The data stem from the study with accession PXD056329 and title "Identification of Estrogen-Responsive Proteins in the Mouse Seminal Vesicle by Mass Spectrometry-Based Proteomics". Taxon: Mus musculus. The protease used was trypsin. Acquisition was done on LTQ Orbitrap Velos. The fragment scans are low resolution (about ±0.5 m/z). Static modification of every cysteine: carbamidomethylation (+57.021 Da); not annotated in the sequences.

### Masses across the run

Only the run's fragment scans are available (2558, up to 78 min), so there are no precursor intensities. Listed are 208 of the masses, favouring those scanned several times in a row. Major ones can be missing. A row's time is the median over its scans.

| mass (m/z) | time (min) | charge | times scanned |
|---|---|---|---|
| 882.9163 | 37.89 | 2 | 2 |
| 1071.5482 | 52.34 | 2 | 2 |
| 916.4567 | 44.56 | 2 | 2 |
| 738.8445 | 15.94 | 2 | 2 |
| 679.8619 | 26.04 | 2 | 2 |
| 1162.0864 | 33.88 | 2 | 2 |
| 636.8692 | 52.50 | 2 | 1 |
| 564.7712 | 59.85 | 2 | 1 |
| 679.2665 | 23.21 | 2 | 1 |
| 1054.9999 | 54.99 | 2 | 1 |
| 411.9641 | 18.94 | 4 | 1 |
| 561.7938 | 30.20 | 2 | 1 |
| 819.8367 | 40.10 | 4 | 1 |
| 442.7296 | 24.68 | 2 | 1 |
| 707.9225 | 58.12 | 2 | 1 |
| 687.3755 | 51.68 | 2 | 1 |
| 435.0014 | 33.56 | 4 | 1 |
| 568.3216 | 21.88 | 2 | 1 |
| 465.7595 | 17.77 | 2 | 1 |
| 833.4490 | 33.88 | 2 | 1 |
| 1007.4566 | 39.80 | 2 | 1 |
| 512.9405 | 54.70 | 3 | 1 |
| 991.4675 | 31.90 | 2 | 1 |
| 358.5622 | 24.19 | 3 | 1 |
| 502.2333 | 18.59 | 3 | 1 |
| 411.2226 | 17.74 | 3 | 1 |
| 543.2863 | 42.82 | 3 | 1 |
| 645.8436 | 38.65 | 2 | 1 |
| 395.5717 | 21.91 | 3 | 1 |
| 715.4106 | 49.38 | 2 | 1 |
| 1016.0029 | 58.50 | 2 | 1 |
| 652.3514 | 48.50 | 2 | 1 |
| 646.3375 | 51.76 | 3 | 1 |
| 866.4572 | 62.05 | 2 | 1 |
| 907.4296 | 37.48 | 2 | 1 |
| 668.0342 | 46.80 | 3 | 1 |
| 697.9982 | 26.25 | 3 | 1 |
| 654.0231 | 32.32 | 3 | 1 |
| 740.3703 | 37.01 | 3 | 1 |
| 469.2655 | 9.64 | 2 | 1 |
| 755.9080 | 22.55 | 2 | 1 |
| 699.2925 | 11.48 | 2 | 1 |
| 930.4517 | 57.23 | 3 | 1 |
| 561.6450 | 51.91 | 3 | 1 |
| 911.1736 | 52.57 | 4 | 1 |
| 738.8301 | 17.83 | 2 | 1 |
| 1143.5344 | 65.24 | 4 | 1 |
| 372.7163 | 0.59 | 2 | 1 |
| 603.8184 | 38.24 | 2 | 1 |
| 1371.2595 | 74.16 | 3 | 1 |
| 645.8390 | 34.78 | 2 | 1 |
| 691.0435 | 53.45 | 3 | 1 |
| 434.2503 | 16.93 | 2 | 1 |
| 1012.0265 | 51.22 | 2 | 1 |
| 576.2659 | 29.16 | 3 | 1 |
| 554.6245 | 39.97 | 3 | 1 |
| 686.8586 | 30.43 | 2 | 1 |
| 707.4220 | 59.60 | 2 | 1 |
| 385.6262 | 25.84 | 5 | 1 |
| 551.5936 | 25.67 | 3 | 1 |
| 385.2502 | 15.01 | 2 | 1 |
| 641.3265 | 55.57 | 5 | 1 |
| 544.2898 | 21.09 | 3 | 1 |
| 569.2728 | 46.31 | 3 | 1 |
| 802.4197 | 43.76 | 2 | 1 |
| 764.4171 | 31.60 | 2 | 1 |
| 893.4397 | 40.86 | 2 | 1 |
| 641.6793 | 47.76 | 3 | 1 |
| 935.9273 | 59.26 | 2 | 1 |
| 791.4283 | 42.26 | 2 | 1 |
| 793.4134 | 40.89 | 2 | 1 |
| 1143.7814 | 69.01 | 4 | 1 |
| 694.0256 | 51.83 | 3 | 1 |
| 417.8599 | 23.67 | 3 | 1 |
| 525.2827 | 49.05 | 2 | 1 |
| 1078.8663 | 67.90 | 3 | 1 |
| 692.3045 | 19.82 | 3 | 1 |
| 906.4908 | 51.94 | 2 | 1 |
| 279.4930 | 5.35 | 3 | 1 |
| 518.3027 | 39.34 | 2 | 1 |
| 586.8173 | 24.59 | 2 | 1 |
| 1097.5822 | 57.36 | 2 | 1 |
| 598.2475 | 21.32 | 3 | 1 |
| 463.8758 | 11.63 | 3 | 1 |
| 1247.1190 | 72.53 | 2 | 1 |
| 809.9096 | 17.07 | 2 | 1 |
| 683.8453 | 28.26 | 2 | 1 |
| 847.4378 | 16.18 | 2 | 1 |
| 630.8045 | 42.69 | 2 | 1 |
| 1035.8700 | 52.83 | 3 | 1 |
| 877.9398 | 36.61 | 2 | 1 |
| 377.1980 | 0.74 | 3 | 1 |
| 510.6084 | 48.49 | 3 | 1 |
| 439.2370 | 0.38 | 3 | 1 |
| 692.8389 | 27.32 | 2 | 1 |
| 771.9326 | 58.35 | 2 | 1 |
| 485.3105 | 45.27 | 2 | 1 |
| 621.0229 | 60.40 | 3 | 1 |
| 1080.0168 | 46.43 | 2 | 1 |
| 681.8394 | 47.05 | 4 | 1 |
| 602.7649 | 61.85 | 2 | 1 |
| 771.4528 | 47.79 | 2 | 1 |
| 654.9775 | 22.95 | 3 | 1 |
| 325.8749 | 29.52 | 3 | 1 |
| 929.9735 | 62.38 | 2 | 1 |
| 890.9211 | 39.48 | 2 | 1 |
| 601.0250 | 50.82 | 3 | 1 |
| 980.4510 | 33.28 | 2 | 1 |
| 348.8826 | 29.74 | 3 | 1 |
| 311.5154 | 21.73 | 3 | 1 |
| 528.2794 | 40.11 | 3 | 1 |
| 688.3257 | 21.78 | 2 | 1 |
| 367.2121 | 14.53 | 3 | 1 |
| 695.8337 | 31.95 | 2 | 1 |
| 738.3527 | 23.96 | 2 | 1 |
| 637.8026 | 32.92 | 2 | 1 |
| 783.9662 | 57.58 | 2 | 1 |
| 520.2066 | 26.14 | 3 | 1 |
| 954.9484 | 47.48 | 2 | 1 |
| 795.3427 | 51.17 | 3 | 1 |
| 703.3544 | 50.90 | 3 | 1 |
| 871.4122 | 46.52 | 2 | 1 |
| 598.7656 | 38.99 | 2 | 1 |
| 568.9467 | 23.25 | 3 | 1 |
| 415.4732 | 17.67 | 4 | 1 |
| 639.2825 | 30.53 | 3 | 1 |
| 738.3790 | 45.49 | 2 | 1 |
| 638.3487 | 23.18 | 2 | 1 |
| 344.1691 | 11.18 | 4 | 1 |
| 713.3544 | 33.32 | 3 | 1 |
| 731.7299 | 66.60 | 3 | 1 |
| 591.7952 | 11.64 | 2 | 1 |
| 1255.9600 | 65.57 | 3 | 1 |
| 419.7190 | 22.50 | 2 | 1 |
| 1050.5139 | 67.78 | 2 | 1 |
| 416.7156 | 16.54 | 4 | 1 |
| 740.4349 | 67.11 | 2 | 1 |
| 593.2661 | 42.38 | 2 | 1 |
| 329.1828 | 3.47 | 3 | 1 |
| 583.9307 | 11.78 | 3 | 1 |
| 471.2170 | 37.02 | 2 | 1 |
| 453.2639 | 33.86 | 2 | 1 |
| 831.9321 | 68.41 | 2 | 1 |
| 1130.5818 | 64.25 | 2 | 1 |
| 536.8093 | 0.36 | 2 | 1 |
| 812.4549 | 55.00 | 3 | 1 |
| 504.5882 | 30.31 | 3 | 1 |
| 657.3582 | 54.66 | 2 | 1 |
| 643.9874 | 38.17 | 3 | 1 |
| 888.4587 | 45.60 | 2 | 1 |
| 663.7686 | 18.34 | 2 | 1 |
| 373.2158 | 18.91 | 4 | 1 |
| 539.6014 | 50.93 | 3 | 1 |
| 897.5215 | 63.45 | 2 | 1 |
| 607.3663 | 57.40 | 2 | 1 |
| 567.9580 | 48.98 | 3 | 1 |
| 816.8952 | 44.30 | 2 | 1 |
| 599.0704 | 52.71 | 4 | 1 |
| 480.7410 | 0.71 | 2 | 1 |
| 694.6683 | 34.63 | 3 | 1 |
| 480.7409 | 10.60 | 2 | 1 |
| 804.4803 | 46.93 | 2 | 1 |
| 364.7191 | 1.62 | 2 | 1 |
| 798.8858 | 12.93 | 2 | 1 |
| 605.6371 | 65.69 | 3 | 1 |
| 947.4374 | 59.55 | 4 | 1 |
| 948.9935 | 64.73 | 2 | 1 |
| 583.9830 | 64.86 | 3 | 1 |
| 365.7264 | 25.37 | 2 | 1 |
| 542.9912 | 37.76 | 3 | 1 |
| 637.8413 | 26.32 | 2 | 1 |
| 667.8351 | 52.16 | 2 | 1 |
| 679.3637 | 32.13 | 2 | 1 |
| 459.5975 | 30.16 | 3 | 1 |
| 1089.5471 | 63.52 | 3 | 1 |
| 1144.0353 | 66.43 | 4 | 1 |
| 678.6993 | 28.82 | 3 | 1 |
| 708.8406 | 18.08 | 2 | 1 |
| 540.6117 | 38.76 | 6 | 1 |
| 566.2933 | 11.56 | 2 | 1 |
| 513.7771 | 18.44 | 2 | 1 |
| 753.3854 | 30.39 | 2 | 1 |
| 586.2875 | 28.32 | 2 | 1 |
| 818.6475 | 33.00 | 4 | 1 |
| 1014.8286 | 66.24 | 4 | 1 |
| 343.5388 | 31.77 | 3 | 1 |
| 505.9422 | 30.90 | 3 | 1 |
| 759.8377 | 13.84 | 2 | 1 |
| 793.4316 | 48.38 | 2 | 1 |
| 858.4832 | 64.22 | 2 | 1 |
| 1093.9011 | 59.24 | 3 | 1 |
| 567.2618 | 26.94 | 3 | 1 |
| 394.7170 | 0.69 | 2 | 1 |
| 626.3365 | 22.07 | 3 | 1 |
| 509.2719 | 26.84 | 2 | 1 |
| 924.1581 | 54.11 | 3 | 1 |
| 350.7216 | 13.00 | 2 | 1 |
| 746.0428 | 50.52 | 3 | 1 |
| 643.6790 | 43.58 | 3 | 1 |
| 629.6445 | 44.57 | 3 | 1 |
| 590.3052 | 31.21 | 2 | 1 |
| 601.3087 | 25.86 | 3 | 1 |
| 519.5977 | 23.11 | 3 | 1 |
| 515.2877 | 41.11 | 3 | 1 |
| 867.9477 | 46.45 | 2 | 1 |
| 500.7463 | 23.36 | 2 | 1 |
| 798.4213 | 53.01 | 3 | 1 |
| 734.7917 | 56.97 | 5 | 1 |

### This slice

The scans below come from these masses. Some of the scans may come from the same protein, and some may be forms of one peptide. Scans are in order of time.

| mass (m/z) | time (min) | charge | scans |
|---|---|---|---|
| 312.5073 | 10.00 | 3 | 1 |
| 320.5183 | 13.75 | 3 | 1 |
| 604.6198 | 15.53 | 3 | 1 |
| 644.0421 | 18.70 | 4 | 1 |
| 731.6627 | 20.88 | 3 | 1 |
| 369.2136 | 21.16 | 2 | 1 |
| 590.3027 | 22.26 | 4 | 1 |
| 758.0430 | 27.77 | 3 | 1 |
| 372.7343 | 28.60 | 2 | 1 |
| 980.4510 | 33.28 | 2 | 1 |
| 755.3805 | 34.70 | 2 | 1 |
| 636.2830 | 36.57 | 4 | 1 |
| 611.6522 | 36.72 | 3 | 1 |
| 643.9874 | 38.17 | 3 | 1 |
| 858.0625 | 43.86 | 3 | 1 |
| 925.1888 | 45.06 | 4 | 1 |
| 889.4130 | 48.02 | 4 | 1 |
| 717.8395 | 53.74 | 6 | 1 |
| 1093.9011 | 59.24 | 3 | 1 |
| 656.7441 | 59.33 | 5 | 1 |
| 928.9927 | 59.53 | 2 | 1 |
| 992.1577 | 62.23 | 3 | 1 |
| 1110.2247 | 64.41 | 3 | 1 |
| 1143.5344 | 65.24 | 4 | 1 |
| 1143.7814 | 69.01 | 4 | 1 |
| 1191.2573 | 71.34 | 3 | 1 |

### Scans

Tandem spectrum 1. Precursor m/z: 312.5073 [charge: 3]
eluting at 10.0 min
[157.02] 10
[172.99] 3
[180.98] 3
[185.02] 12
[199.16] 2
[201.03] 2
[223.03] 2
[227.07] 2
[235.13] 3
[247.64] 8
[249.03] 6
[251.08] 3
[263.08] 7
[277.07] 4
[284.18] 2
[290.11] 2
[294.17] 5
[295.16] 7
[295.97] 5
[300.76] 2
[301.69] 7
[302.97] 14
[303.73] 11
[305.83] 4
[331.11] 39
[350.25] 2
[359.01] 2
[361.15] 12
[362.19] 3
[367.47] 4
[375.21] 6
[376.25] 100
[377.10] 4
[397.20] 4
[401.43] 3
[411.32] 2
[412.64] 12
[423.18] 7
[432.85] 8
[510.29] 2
Ranking:
  ALQEYRR (prob. 0.85)
  something unlisted (prob. 0.15)
Matched peaks: 185.02 = b2, 247.64 = y3^2+, 302.97 = b5^2+ or y4-H2O^2+, 331.11 = y2, 376.25 = y5^2+, 432.85 = y6^2+

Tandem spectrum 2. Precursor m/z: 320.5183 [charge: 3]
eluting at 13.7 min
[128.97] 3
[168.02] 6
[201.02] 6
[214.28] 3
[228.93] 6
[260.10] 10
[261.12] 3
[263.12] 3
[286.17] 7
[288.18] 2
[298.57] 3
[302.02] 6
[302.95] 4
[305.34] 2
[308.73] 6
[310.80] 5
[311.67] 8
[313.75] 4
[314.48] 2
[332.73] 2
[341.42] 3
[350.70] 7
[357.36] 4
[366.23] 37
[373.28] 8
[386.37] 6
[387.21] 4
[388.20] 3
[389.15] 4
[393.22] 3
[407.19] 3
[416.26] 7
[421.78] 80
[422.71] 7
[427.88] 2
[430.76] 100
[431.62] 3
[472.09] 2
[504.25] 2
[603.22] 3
Ranking:
  DLKDDLIK (prob. 0.99)
Matched peaks: 228.93 = b2, 260.10 = y2, 366.23 = y6^2+, 373.28 = y3, 472.09 = b4, 603.22 = y5

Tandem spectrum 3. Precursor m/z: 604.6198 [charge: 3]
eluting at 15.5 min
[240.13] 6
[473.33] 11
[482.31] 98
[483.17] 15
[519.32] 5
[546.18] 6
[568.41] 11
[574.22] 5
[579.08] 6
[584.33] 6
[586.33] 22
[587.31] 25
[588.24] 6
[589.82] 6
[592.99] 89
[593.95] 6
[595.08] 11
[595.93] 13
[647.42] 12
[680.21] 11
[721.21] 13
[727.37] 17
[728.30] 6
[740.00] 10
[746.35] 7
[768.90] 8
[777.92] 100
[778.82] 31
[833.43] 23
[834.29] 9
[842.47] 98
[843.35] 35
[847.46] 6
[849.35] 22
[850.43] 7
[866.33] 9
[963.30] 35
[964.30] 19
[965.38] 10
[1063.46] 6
Ranking:
  KETCTTKPGETCMIR (prob. 0.99)
Matched peaks: 240.13 = b2-H2O, 482.31 = y8^2+, 546.18 = y9^2+, 579.08 = y4, 647.42 = y11^2+, 680.21 = y5, 721.21 = b6, 727.37 = y12^2+, 768.90 = y13-H2O^2+, 777.92 = y13^2+, 833.43 = y14-H2O^2+, 842.47 = y14^2+, 849.35 = b7, 850.43 = b7 isotope, 866.33 = y7, 963.30 = y8, 964.30 = y8 isotope

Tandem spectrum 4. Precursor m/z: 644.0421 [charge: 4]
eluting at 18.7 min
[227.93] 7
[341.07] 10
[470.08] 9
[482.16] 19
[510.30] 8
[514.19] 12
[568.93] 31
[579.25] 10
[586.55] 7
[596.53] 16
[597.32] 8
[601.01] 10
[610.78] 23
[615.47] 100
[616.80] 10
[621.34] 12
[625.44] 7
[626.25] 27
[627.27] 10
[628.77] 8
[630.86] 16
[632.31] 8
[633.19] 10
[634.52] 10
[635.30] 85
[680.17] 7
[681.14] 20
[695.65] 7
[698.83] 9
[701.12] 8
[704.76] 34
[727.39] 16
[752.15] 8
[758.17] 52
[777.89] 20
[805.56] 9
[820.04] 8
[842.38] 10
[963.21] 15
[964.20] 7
Relative to scan 3, the neutral mass is about 761.30 Da heavier. Shared peaks include scan 3's y4, y5, y8, y8^2+, y12^2+, y13^2+ and y14^2+.
Ranking:
  N(+0.98)GECATKKETCTTKPGETCMIR (prob. 0.85)
  something unlisted (prob. 0.15)
Matched peaks: 482.16 = y8^2+, 510.30 = b9^2+, 579.25 = y4, 680.17 = y5, 681.14 = y17^3+, 704.76 = y18^3+, 727.39 = y12^2+, 758.17 = y19^3+, 777.89 = y13^2+, 842.38 = y14^2+, 963.21 = y8, 964.20 = y8 isotope

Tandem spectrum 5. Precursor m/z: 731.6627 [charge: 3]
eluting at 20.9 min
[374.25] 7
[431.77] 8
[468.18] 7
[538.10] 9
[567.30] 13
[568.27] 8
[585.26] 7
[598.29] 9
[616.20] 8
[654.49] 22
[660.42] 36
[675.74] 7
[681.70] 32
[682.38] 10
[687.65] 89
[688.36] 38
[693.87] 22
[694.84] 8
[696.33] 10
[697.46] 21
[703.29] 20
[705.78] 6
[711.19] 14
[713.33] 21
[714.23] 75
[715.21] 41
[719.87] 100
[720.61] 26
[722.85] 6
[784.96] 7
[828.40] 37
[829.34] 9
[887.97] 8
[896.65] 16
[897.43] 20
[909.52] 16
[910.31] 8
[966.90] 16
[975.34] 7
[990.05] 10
Ranking: none found

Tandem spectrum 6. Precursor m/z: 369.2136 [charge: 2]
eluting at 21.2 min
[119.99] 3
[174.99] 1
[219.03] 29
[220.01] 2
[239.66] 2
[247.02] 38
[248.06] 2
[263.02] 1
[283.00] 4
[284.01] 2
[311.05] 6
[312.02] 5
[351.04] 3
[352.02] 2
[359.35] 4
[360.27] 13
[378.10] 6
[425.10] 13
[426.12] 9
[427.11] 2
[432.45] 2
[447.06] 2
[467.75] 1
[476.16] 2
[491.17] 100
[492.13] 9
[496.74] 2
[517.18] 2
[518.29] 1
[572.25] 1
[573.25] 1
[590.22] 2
Ranking:
  FVLSSGK (prob. 0.95)
Matched peaks: 219.03 = a2, 247.02 = b2, 378.10 = y4, 447.06 = b4, 491.17 = y5, 492.13 = y5 isotope, 517.18 = b5-NH3, 590.22 = y6

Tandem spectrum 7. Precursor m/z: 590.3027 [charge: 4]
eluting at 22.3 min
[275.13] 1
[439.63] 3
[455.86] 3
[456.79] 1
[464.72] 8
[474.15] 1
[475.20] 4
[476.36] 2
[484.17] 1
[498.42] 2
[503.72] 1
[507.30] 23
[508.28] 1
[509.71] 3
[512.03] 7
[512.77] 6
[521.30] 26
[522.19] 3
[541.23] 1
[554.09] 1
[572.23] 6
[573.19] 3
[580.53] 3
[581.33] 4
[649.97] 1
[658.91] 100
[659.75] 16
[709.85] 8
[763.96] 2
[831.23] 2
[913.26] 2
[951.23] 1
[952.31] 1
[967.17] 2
Ranking:
  WCSDVPHPPLKIPGGRGNSQR (prob. 0.60)
  something unlisted (prob. 0.40)
Matched peaks: 464.72 = y9^2+, 521.30 = y10^2+, 658.91 = b11^2+

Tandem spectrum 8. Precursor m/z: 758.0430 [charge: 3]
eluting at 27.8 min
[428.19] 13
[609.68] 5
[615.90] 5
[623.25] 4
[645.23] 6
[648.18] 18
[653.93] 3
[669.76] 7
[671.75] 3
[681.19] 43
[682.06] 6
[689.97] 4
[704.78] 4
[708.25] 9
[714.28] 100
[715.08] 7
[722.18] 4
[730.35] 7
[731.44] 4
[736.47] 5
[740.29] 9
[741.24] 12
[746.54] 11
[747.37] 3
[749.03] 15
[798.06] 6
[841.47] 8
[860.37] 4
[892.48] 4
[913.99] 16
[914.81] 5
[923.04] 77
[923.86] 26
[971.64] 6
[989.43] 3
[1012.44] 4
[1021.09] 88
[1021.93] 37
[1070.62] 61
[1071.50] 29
Ranking:
  IAKDRDNHCGLATAASYPVVN (prob. 0.90)
Matched peaks: 428.19 = y4 or b4, 648.18 = b18^3+ or y18-H2O^3+, 681.19 = b19^3+ or b6-H2O, 714.28 = b20^3+, 730.35 = y14^2+, 798.06 = b15^2+, 841.47 = b16^2+, 913.99 = b17-H2O^2+ or y17-H2O^2+, 923.04 = y17^2+ or b17^2+, 1021.09 = b19^2+, 1070.62 = b20^2+

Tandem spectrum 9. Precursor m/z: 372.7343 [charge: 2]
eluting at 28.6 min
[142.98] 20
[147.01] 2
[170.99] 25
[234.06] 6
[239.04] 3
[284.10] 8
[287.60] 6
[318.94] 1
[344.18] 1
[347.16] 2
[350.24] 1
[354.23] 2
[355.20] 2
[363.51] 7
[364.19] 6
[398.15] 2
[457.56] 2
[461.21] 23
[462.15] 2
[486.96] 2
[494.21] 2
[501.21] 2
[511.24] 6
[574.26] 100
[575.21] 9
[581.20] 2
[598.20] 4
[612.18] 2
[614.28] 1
Ranking:
  GLINLSK (prob. 0.99)
Matched peaks: 142.98 = a2, 147.01 = y1, 170.99 = b2, 234.06 = y2, 284.10 = b3, 287.60 = y5^2+, 347.16 = y3, 398.15 = b4, 461.21 = y4, 462.15 = y4 isotope, 511.24 = b5, 574.26 = y5, 575.21 = y5 isotope, 598.20 = b6

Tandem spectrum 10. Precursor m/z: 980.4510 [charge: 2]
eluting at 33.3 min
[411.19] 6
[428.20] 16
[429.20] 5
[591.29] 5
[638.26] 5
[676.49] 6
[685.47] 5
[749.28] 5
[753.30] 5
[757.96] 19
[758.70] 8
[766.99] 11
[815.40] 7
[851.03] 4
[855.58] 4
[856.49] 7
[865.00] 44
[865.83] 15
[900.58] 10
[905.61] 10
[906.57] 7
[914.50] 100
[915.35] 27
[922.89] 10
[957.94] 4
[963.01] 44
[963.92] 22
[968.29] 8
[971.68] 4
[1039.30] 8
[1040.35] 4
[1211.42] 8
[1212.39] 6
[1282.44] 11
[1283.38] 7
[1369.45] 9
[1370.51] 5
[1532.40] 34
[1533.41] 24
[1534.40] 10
Ranking:
  DRDNHCGLATAASYPVVN (prob. 0.99)
Matched peaks: 411.19 = y4-NH3, 428.20 = y4, 429.20 = y4 isotope, 591.29 = y5, 638.26 = b5, 749.28 = y7, 757.96 = b14-H2O^2+, 766.99 = b14^2+, 815.40 = b15^2+, 865.00 = b16^2+, 914.50 = b17^2+, 922.89 = y17^2+, 968.29 = b8, 1039.30 = b9, 1040.35 = b9 isotope, 1211.42 = b11, 1212.39 = b11 isotope, 1282.44 = b12, 1283.38 = b12 isotope, 1369.45 = b13, 1370.51 = b13 isotope, 1532.40 = b14, 1533.41 = b14 isotope

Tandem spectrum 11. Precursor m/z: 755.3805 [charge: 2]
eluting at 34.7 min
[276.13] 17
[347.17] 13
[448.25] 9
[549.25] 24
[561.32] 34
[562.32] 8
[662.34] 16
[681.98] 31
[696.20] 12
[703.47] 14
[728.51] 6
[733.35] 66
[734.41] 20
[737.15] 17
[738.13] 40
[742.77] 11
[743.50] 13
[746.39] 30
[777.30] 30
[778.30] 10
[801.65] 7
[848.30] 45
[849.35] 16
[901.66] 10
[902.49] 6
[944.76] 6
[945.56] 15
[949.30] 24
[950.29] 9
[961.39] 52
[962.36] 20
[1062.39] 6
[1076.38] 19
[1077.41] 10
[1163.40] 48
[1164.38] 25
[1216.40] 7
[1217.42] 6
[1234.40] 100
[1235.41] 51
Ranking:
  FKASDLDGDLTATR (prob. 0.99)
Matched peaks: 276.13 = y2 or b2, 347.17 = y3 or b3, 448.25 = y4, 549.25 = b5, 561.32 = y5, 562.32 = y5 isotope, 662.34 = b6, 681.98 = y13^2+, 733.35 = y7, 734.41 = y7 isotope, 746.39 = parent-H2O^2+, 777.30 = b7, 778.30 = b7 isotope, 848.30 = y8, 849.35 = y8 isotope, 949.30 = b9, 950.29 = b9 isotope, 961.39 = y9, 962.36 = y9 isotope, 1062.39 = b10, 1076.38 = y10, 1077.41 = y10 isotope, 1163.40 = y11, 1164.38 = y11 isotope, 1234.40 = y12, 1235.41 = y12 isotope

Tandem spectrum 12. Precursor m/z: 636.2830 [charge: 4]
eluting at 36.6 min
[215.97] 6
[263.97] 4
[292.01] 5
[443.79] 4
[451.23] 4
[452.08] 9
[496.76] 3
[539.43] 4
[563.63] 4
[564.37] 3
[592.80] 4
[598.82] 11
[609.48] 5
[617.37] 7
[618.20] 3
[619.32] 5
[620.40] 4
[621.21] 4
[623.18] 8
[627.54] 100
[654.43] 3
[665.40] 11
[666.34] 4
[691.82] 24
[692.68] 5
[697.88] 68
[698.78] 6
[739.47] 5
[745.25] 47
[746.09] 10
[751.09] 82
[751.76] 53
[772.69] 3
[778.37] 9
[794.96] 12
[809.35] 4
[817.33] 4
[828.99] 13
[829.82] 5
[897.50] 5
Ranking:
  CMCPAEHTSCRDQPFTILYR (prob. 0.99)
Matched peaks: 263.97 = a2, 292.01 = b2, 443.79 = b7^2+, 451.23 = y3, 452.08 = b3, 564.37 = y4, 598.82 = y14^3+, 665.40 = y5, 666.34 = y5 isotope, 691.82 = y17-H2O^3+, 697.88 = y17^3+, 751.09 = y18^3+, 778.37 = y12^2+, 794.96 = y19^3+, 817.33 = b13^2+, 828.99 = y13^2+, 897.50 = y14^2+

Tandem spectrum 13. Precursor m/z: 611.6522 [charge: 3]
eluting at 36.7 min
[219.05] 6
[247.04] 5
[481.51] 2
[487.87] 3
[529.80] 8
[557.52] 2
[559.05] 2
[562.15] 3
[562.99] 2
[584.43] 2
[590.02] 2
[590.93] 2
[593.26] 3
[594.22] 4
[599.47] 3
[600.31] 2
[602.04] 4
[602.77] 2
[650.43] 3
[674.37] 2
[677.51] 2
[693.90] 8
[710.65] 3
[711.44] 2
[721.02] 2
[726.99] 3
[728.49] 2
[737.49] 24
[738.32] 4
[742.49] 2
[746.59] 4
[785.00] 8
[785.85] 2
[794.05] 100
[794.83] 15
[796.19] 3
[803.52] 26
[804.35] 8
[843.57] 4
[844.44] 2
Ranking:
  FVLSSGKFYGDLEKDK (prob. 0.99)
Matched peaks: 219.05 = a2, 247.04 = b2, 650.43 = y11^2+, 693.90 = y12^2+, 737.49 = y13^2+, 785.00 = y14-H2O^2+, 794.05 = y14^2+, 843.57 = y15^2+

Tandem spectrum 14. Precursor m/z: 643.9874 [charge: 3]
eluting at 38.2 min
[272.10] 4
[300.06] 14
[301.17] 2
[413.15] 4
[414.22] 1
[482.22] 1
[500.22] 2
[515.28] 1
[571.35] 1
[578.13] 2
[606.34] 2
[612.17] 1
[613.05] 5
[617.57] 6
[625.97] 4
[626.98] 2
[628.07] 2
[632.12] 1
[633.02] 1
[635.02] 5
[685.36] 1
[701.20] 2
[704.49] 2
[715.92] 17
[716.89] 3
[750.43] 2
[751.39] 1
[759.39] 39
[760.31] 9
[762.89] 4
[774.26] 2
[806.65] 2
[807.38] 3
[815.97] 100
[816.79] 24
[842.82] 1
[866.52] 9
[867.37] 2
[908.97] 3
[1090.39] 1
Ranking:
  LWISPSSVHTPNDAYSR (prob. 0.90)
Matched peaks: 272.10 = a2, 300.06 = b2, 413.15 = b3, 414.22 = b3 isotope, 500.22 = b4, 715.92 = y13^2+, 759.39 = y14^2+, 815.97 = y15^2+, 908.97 = y16^2+

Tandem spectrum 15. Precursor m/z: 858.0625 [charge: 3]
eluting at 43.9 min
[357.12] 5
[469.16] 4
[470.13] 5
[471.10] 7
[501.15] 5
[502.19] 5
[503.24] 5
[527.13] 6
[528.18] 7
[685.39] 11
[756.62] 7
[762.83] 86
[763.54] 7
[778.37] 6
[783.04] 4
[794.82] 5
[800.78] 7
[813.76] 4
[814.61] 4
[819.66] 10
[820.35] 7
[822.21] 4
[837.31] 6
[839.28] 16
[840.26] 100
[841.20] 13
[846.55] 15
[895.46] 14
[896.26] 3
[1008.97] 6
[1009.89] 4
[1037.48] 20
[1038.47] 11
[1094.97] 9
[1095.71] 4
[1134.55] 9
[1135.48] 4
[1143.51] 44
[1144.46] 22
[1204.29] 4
Ranking: unidentified

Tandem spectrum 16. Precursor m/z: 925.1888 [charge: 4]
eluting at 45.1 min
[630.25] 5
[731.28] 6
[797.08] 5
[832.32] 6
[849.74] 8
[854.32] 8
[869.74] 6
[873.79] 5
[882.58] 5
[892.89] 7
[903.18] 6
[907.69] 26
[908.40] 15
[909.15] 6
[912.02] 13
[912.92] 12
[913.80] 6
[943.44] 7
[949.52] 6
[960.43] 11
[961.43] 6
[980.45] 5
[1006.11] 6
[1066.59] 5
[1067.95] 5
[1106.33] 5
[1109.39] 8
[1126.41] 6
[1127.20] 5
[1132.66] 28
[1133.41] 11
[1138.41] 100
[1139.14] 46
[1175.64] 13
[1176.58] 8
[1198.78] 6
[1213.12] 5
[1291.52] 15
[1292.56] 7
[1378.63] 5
Ranking:
  NGNPNGEGLPHWPEYDEKEGYLQIGATTQQAQR (prob. 0.99)
Matched peaks: 630.25 = y5, 731.28 = y6, 960.43 = y9, 961.43 = y9 isotope, 1138.41 = y30^3+, 1213.12 = y21^2+

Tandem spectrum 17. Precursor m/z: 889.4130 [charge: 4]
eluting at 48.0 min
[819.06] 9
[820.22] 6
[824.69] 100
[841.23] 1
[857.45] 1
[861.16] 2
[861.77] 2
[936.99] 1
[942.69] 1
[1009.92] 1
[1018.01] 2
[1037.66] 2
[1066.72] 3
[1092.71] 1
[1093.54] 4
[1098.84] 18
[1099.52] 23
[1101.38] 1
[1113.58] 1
Ranking:
  LFPSGLDQKDMHGDSEYNIMFGPDICGPGTKK (prob. 0.90)
Matched peaks: 819.06 = y22^3+, 1037.66 = y28^3+, 1066.72 = y29^3+, 1093.54 = y20^2+, 1098.84 = y30^3+

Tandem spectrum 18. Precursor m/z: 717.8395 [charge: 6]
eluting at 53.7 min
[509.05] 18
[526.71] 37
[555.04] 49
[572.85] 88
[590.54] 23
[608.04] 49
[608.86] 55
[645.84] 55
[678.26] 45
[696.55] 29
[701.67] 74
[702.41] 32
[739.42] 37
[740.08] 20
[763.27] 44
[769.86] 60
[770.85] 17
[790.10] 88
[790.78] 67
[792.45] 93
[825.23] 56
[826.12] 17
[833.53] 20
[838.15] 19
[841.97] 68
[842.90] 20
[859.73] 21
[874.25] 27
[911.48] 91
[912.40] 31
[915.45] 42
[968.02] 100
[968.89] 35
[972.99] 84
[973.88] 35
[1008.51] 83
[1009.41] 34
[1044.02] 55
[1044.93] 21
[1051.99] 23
Ranking:
  KAHCLSEVEHDTMPADLPAIAADFVEDQEVCKNYAEAK (prob. 0.90)
Matched peaks: 763.27 = b21^3+, 769.86 = b13^2+, 874.25 = b24^3+, 911.48 = b16^2+, 968.02 = b17^2+, 1051.99 = b19^2+

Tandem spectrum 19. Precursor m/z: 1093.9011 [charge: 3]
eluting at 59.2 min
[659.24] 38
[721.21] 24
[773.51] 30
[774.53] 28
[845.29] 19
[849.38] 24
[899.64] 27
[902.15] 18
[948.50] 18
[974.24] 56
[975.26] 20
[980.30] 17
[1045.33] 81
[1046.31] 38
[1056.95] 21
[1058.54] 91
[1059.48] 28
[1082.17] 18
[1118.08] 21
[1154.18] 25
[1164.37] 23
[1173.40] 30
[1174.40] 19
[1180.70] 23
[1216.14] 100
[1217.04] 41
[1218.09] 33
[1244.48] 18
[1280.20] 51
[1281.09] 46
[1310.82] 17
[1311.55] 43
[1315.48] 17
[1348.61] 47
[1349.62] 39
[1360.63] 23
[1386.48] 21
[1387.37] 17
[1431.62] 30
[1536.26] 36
Ranking:
  VLEELHKAEDSLLAADETAAKAEADVASLNR (prob. 0.90)
Matched peaks: 659.24 = y6, 721.21 = b6, 773.51 = y15^2+, 845.29 = y8, 849.38 = b7, 899.64 = y26^3+, 902.15 = y18^2+, 974.24 = y9, 975.26 = y9 isotope, 980.30 = y28^3+, 1045.33 = y10, 1046.31 = y10 isotope, 1058.54 = y21^2+, 1118.08 = b21^2+, 1164.37 = b10, 1173.40 = y11, 1174.40 = y11 isotope, 1180.70 = y23^2+, 1216.14 = y24^2+, 1244.48 = y12, 1280.20 = y25^2+, 1311.55 = b25^2+, 1315.48 = y13, 1348.61 = y26^2+, 1360.63 = b26^2+

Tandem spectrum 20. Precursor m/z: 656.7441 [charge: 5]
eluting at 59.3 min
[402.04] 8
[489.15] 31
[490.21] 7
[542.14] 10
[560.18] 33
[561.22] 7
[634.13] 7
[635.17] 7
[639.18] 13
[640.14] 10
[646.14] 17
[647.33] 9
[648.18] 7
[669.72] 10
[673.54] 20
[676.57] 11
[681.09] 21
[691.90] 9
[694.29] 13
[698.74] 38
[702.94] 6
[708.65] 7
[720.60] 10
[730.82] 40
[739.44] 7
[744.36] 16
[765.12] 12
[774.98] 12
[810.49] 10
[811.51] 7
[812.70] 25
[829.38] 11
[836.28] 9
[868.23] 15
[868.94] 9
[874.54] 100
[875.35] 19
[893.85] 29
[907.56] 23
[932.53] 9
Ranking:
  VLEELHKAEDSLLAADETAAKAEADVASLNR (prob. 0.90)
Matched peaks: 489.15 = y4, 490.21 = y4 isotope, 560.18 = y5, 561.22 = y5 isotope, 739.44 = b13^2+, 774.98 = b14^2+, 810.49 = b15^2+, 812.70 = b23^3+, 836.28 = b24^3+, 868.23 = b16^2+, 874.54 = b25^3+, 932.53 = b17^2+

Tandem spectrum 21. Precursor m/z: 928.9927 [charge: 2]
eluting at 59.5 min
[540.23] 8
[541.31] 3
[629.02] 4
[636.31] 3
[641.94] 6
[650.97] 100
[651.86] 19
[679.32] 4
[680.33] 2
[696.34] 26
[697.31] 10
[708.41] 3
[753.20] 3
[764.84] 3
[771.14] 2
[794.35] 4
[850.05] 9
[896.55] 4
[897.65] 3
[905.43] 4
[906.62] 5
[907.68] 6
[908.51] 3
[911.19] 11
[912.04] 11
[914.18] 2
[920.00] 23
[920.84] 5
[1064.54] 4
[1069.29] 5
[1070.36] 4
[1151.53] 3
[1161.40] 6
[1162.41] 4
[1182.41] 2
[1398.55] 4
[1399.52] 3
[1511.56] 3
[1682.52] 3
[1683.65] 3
Ranking:
  ASGIIDTLFQDRFFAR (prob. 0.90)
Matched peaks: 540.23 = y4, 541.31 = y4 isotope, 650.97 = y10^2+, 679.32 = y5-NH3, 680.33 = y5-NH3 isotope, 696.34 = y5, 697.31 = y5 isotope, 708.41 = y11^2+, 764.84 = y12^2+, 794.35 = y6-NH3, 850.05 = y14^2+, 920.00 = parent-H2O^2+, 1161.40 = b11, 1162.41 = b11 isotope, 1182.41 = y9-NH3, 1398.55 = y11-NH3, 1399.52 = y11-NH3 isotope

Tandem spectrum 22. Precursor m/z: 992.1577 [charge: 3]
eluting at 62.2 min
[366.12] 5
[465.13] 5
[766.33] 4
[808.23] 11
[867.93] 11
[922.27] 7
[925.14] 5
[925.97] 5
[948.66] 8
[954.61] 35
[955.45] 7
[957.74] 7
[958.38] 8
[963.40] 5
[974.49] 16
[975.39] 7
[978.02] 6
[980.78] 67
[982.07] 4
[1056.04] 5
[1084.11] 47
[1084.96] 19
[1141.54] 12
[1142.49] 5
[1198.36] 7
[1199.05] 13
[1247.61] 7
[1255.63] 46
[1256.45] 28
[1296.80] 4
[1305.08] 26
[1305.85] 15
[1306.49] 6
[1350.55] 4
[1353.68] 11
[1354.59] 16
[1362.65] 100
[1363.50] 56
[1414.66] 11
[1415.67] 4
Ranking:
  LHDVNNDGFLDEQELEALFTRELEK (prob. 0.99)
Matched peaks: 366.12 = b3, 465.13 = b4, 808.23 = b7, 867.93 = y14^2+, 954.61 = y24^3+, 982.07 = y16^2+, 1056.04 = y17^2+, 1084.11 = y18^2+, 1141.54 = y19^2+, 1199.05 = y20^2+, 1255.63 = y21^2+, 1305.08 = y22^2+, 1353.68 = y23-H2O^2+, 1362.65 = y23^2+, 1414.66 = b24^2+

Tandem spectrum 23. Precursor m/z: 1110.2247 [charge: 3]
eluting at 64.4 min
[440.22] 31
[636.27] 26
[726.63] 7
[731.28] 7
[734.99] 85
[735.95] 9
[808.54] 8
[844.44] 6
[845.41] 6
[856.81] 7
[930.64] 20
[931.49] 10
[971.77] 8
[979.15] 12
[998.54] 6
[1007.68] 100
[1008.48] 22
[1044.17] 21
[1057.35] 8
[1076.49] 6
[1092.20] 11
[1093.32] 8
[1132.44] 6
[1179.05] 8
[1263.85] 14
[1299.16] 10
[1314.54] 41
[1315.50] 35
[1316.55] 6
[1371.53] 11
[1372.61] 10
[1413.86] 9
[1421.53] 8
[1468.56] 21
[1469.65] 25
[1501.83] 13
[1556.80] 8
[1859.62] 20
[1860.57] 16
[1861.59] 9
Ranking:
  VVQCSDLGLDKVPWDFPPDTTLLDLQNNK as its M+1 isotope (prob. 0.80)
  something unlisted (prob. 0.20)
Matched peaks: 731.28 = y6, 734.99 = y13^2+, 808.54 = y14^2+, 844.44 = y7, 930.64 = b16^2+, 979.15 = b17^2+, 998.54 = y17-H2O^2+, 1007.68 = y17^2+, 1044.17 = y27^3+, 1057.35 = y18^2+, 1179.05 = y20^2+, 1263.85 = y22^2+, 1299.16 = b23^2+, 1314.54 = b12, 1315.50 = b12 isotope, 1371.53 = y12, 1372.61 = y12 isotope, 1421.53 = y25^2+, 1468.56 = y13, 1859.62 = b16, 1860.57 = b16 isotope

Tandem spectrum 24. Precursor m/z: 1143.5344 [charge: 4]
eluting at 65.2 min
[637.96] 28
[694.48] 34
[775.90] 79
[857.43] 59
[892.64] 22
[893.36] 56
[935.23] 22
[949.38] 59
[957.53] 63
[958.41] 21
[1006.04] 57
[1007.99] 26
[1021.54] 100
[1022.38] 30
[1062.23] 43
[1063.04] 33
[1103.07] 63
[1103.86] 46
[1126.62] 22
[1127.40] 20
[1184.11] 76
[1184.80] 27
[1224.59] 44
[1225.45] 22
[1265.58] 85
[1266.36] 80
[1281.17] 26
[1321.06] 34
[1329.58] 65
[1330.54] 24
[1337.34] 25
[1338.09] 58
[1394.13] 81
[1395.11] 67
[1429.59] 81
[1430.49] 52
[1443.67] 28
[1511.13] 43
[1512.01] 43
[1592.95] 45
Ranking:
  RHPYFYAPELLYYAEQYNEILTQCCAEADKESCLTPK (prob. 0.90)
Matched peaks: 637.96 = b10^2+, 694.48 = b11^2+, 775.90 = b12^2+, 857.43 = b13^2+, 935.23 = b7, 949.38 = y16^2+, 957.53 = b15^2+, 1006.04 = y17^2+, 1007.99 = y25^3+, 1021.54 = b16^2+, 1062.23 = y26^3+ or y18^2+, 1103.07 = b17^2+, 1184.11 = y20^2+, 1224.59 = b19^2+, 1265.58 = y21^2+, 1281.17 = b20^2+, 1329.58 = y22^2+, 1338.09 = b21^2+, 1394.13 = y23^2+, 1429.59 = y24^2+, 1511.13 = y25^2+, 1592.95 = y26^2+

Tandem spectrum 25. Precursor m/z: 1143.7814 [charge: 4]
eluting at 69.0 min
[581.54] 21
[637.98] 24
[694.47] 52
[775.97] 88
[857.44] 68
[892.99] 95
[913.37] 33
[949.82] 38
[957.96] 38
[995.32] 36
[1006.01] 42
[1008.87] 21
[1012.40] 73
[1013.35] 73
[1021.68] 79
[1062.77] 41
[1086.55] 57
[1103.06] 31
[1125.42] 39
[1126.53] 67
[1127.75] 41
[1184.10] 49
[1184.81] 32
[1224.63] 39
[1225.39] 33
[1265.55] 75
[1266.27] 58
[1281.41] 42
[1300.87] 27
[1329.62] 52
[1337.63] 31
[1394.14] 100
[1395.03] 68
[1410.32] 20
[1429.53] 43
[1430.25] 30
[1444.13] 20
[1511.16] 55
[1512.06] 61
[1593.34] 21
Ranking:
  RHPYFYAPELLYYAEQYNEILTQCCAEADKESCLTPK as its M+1 isotope (prob. 0.90)
Matched peaks: 581.54 = b9^2+, 637.98 = b10^2+, 694.47 = b11^2+, 775.97 = b12^2+, 857.44 = b13^2+, 892.99 = b14^2+, 1006.01 = y17^2+, 1021.68 = b16^2+, 1062.77 = y18^2+, 1103.06 = b17^2+, 1184.10 = y20^2+, 1224.63 = b19^2+, 1265.55 = y21^2+, 1281.41 = b20^2+, 1329.62 = y22^2+, 1337.63 = b21^2+, 1394.14 = y23^2+, 1429.53 = y24^2+, 1444.13 = b23-NH3^2+, 1511.16 = y25^2+

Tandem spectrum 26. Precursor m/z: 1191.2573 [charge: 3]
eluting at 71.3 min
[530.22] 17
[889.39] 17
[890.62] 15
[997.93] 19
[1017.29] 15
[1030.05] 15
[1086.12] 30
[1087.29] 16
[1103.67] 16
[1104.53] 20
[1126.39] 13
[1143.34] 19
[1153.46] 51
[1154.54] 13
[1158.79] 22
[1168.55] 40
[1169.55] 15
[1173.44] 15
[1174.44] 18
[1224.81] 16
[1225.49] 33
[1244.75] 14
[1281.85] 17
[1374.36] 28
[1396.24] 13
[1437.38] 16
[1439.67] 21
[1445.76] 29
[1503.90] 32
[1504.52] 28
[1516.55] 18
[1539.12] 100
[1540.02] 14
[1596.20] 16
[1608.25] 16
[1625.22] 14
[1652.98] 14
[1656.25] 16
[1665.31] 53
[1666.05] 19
Ranking:
  GGPGGGLAEEGELIEVIHLNLDDAQAFADNPDIPK (prob. 0.90)
Matched peaks: 997.93 = y18^2+, 1086.12 = b22^2+, 1103.67 = y20^2+, 1153.46 = y33^3+, 1168.55 = y21^2+, 1224.81 = y22^2+, 1374.36 = y25^2+, 1516.55 = y14, 1539.12 = y28^2+, 1608.25 = b32^2+, 1656.25 = b33-NH3^2+ or b33-H2O^2+

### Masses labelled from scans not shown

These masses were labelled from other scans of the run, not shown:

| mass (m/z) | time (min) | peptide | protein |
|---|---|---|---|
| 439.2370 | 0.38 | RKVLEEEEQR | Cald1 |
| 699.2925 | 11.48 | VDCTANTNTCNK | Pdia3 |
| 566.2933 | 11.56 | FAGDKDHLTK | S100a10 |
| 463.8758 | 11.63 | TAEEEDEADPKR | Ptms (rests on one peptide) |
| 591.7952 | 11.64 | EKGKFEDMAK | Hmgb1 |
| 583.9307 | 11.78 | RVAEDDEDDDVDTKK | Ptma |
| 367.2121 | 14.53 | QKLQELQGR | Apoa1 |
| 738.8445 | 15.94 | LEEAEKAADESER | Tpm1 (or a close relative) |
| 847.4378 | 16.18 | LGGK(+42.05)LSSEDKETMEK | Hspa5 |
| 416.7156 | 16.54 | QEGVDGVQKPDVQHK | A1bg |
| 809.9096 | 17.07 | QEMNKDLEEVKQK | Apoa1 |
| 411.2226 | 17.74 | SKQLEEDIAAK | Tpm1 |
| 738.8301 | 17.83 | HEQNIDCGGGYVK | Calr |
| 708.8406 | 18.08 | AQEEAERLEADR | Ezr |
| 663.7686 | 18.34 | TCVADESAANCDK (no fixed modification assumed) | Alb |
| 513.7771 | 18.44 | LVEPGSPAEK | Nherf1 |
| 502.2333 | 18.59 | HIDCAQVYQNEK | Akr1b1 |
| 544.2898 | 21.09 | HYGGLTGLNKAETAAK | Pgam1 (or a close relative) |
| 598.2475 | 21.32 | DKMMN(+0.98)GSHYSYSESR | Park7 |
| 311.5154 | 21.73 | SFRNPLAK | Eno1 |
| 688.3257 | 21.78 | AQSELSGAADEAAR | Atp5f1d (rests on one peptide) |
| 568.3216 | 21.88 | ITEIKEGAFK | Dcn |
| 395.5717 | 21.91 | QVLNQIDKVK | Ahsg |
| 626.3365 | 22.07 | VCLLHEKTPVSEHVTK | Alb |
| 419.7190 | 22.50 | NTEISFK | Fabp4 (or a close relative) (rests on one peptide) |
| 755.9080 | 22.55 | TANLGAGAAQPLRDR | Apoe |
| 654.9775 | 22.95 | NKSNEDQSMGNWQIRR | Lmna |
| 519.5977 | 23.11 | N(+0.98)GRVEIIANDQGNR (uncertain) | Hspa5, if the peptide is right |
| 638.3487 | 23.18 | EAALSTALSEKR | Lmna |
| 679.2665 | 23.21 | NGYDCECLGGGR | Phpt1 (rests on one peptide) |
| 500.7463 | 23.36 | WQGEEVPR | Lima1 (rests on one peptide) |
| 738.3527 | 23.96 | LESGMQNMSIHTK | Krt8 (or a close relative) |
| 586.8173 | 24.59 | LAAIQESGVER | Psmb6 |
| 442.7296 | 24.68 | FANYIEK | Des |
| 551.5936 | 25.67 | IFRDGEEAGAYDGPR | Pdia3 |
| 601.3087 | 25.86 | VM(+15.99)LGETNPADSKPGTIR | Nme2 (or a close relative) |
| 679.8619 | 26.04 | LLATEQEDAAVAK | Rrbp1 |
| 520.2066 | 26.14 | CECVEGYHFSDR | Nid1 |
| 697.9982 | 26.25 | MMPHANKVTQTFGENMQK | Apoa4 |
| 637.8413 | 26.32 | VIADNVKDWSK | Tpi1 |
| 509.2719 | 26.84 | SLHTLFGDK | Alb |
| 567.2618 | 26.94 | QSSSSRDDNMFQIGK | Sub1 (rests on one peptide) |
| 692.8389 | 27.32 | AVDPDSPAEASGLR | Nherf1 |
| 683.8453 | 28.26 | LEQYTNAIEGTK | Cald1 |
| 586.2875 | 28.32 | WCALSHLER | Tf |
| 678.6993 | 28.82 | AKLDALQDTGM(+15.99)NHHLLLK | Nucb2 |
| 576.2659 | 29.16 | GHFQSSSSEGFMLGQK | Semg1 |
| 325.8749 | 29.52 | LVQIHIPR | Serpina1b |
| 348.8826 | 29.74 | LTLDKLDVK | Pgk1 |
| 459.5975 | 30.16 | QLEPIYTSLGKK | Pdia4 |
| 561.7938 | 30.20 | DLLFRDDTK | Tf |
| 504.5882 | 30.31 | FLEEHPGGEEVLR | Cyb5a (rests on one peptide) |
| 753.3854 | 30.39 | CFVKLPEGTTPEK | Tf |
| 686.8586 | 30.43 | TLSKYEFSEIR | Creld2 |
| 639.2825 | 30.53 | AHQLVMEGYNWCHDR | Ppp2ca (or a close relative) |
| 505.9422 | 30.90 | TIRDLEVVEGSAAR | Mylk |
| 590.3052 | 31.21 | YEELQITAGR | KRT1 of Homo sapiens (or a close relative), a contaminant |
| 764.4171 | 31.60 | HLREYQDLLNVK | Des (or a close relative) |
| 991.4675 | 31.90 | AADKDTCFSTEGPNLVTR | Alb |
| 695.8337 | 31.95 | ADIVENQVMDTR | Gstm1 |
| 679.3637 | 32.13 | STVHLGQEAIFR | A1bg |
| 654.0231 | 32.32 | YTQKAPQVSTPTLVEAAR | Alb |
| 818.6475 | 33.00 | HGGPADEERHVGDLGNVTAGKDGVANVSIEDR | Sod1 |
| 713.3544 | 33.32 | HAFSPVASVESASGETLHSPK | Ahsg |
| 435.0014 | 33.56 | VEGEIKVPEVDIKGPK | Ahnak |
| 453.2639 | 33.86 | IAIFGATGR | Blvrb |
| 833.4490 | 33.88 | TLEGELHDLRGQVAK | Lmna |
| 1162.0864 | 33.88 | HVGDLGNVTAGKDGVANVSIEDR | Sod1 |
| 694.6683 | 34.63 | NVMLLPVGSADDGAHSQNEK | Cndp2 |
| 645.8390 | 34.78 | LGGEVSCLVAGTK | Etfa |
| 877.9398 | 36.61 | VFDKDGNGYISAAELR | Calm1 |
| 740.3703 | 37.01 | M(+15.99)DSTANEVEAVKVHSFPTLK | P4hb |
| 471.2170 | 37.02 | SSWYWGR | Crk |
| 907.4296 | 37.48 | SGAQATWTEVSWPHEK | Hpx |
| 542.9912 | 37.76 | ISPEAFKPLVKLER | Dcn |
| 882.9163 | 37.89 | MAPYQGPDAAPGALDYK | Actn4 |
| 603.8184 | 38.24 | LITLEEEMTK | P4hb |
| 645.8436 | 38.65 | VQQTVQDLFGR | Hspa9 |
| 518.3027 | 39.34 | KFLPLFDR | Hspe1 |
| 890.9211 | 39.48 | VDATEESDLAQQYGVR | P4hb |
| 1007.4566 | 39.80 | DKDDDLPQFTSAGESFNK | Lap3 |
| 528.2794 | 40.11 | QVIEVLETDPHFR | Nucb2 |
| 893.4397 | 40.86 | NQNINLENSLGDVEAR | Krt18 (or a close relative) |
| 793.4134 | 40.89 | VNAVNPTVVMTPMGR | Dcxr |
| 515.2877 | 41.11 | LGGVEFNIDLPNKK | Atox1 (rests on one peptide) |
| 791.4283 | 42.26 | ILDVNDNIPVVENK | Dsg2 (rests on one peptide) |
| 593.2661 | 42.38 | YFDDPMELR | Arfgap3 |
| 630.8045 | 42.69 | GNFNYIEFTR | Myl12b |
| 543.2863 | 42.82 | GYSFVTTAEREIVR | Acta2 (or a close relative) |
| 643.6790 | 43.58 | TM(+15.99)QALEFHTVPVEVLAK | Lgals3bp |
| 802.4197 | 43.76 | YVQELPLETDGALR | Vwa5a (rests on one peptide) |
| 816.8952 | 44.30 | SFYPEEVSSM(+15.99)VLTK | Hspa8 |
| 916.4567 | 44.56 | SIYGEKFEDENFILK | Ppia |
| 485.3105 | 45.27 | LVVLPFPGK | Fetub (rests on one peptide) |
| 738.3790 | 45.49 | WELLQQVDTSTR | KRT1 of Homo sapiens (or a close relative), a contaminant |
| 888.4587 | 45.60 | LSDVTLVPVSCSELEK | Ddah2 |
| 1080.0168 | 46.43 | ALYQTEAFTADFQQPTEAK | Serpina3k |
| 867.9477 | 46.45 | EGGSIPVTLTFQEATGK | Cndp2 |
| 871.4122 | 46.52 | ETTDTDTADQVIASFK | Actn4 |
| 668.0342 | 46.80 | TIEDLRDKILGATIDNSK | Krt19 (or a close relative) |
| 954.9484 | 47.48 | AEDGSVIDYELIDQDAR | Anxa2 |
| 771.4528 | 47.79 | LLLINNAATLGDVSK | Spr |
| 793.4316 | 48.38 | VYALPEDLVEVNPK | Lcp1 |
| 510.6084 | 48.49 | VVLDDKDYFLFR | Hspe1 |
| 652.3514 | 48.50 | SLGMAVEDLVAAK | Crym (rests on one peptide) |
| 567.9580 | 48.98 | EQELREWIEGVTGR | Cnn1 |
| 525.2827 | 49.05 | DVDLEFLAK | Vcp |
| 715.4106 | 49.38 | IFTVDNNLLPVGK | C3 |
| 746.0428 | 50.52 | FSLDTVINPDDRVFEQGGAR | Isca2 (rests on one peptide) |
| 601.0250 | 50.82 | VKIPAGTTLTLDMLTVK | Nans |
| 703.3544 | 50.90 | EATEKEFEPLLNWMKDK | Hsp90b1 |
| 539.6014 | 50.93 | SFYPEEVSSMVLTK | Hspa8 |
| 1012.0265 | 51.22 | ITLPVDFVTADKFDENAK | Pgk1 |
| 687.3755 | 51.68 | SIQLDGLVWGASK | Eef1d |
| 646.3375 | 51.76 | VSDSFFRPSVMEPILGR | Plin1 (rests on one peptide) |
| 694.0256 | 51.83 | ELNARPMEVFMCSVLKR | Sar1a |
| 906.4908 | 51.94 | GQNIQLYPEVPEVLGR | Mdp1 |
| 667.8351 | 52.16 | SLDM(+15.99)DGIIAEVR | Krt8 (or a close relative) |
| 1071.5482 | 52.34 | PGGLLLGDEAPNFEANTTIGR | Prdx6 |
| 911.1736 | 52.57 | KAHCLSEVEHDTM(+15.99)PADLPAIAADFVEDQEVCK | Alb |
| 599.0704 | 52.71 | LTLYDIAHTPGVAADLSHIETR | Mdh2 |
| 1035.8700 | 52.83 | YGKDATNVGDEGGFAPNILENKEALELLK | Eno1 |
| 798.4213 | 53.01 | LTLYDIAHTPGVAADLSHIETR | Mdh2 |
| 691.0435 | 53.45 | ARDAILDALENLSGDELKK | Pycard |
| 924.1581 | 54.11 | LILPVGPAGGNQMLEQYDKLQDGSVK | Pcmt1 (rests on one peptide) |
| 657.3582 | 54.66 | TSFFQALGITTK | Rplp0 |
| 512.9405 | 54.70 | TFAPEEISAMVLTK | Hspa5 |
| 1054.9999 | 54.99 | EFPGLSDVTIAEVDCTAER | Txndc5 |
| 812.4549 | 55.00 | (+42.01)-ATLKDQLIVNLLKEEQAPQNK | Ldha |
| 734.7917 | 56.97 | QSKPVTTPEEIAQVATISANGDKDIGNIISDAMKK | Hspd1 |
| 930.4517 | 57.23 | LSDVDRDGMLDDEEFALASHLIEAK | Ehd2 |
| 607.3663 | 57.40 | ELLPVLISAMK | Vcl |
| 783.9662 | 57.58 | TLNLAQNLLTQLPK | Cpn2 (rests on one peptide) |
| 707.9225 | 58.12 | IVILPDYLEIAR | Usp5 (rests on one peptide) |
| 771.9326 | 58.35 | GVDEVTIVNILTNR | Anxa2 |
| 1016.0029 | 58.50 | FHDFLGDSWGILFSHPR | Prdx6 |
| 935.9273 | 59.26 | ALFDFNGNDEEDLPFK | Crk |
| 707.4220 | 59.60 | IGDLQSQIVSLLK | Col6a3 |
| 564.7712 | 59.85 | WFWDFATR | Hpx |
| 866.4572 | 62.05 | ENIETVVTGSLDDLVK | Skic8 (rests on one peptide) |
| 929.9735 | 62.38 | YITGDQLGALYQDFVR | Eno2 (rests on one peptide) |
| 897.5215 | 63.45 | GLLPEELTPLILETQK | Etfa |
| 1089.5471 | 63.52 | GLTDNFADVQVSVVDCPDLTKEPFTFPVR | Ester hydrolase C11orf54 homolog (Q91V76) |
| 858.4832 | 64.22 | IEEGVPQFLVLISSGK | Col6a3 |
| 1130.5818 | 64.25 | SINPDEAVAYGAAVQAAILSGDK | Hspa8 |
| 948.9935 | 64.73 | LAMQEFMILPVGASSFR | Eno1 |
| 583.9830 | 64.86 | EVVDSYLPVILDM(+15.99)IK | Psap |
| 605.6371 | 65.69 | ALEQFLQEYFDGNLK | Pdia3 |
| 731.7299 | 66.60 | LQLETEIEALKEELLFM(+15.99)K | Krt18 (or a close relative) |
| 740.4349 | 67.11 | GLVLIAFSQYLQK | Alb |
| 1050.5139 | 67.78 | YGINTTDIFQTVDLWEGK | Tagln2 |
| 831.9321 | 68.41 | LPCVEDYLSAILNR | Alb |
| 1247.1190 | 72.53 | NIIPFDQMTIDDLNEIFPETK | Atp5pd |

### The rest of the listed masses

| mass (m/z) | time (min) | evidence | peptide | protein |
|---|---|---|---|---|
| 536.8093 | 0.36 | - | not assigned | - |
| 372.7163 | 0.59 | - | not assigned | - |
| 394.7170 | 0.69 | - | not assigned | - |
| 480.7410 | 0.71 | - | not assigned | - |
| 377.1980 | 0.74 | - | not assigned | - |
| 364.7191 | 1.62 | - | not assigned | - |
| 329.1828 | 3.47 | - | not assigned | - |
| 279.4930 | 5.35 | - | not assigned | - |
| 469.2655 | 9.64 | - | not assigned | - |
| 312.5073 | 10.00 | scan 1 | ALQEYRR | Clu |
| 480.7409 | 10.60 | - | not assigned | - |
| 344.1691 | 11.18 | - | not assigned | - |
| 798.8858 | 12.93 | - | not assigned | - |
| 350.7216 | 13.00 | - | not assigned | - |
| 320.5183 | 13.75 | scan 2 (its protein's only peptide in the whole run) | DLKDDLIK | Cacul1 (rests on one peptide) |
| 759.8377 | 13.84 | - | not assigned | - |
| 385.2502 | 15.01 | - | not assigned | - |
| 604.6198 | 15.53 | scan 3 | KETCTTKPGETCMIR | Pate6 |
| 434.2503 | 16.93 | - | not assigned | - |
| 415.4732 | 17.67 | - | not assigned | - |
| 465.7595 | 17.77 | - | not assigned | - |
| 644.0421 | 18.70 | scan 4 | N(+0.98)GECATKKETCTTKPGETCMIR | Pate6 |
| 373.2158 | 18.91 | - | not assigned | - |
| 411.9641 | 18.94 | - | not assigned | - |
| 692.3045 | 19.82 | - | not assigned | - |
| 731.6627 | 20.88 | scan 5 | not assigned | - |
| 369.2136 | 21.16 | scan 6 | FVLSSGK | Calr |
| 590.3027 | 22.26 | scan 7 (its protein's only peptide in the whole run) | WCSDVPHPPLKIPGGRGNSQR (uncertain) | Oaz1, if the peptide is right (rests on one peptide) |
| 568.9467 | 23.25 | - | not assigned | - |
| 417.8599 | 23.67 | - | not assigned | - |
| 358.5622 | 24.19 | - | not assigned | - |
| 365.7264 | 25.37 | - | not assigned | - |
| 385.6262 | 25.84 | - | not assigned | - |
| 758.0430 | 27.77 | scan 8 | IAKDRDNHCGLATAASYPVVN | Ctsl |
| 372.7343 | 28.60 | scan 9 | GLINLSK | Dcn |
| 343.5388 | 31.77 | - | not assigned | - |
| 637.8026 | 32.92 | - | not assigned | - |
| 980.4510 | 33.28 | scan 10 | DRDNHCGLATAASYPVVN | Ctsl |
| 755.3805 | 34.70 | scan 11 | FKASDLDGDLTATR | Rcn1 |
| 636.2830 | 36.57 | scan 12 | CMCPAEHTSCRDQPFTILYR | Fbln5 |
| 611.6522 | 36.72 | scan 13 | FVLSSGKFYGDLEKDK | Calr |
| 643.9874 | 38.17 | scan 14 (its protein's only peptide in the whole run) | LWISPSSVHTPNDAYSR | Pate7 (rests on one peptide) |
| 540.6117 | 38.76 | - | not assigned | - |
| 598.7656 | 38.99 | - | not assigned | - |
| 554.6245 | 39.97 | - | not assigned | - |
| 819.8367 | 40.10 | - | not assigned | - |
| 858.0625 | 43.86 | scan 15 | not assigned | - |
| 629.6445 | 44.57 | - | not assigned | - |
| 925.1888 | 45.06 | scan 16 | NGNPNGEGLPHWPEYDEKEGYLQIGATTQQAQR | a variant or close relative of Ces1c |
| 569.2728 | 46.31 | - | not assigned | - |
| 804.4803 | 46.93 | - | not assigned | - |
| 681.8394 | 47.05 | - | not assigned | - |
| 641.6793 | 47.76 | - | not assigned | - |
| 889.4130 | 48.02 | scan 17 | LFPSGLDQKDMHGDSEYNIMFGPDICGPGTKK | Calr |
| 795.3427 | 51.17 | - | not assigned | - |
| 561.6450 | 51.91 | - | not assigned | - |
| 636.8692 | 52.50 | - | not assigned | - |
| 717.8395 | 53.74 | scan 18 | KAHCLSEVEHDTMPADLPAIAADFVEDQEVCKNYAEAK | Alb |
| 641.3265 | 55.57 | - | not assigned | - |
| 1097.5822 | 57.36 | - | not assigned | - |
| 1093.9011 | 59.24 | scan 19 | VLEELHKAEDSLLAADETAAKAEADVASLNR | Tpm1 |
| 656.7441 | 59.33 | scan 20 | VLEELHKAEDSLLAADETAAKAEADVASLNR | Tpm1 |
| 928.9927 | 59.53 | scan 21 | ASGIIDTLFQDRFFAR | Clu |
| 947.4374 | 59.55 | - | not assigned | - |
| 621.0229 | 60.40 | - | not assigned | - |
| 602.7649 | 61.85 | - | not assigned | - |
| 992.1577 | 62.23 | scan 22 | LHDVNNDGFLDEQELEALFTRELEK | Nucb2 |
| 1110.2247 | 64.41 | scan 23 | VVQCSDLGLDKVPWDFPPDTTLLDLQNNK as its M+1 isotope (uncertain) | Dcn, if the peptide is right |
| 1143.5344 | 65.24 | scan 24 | RHPYFYAPELLYYAEQYNEILTQCCAEADKESCLTPK | Alb |
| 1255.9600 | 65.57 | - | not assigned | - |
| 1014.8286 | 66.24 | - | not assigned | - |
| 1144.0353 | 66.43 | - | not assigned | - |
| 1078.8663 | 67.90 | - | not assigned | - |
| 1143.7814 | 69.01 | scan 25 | RHPYFYAPELLYYAEQYNEILTQCCAEADKESCLTPK as its M+1 isotope | Alb |
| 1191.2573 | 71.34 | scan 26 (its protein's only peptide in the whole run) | GGPGGGLAEEGELIEVIHLNLDDAQAFADNPDIPK | Nudt14 (rests on one peptide) |
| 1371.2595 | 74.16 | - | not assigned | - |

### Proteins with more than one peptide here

- Scans 1 and 21: 2 peptides of Clusterin (Clu, Q06890). These scans cover residues 182-197 and 437-443 of its 448 residues.
- Scans 3 and 4: 2 peptides of Prostate and testis expressed 6 (Pate6, Q9CQB8). These scans cover residues 30-51 of its 106 residues.
- Scans 6, 13 and 17: 3 peptides of Calreticulin (Calr, P14211). These scans cover residues 49-64 and 112-143 of its 416 residues.
- Scans 8 and 10: 2 peptides of Procathepsin L (Ctsl, P06797). These scans cover residues 314-334 of its 334 residues.
- Scans 18, 24 and 25: 2 peptides of Albumin (Alb, P07724). These scans cover residues 169-205 and 310-347 of its 608 residues.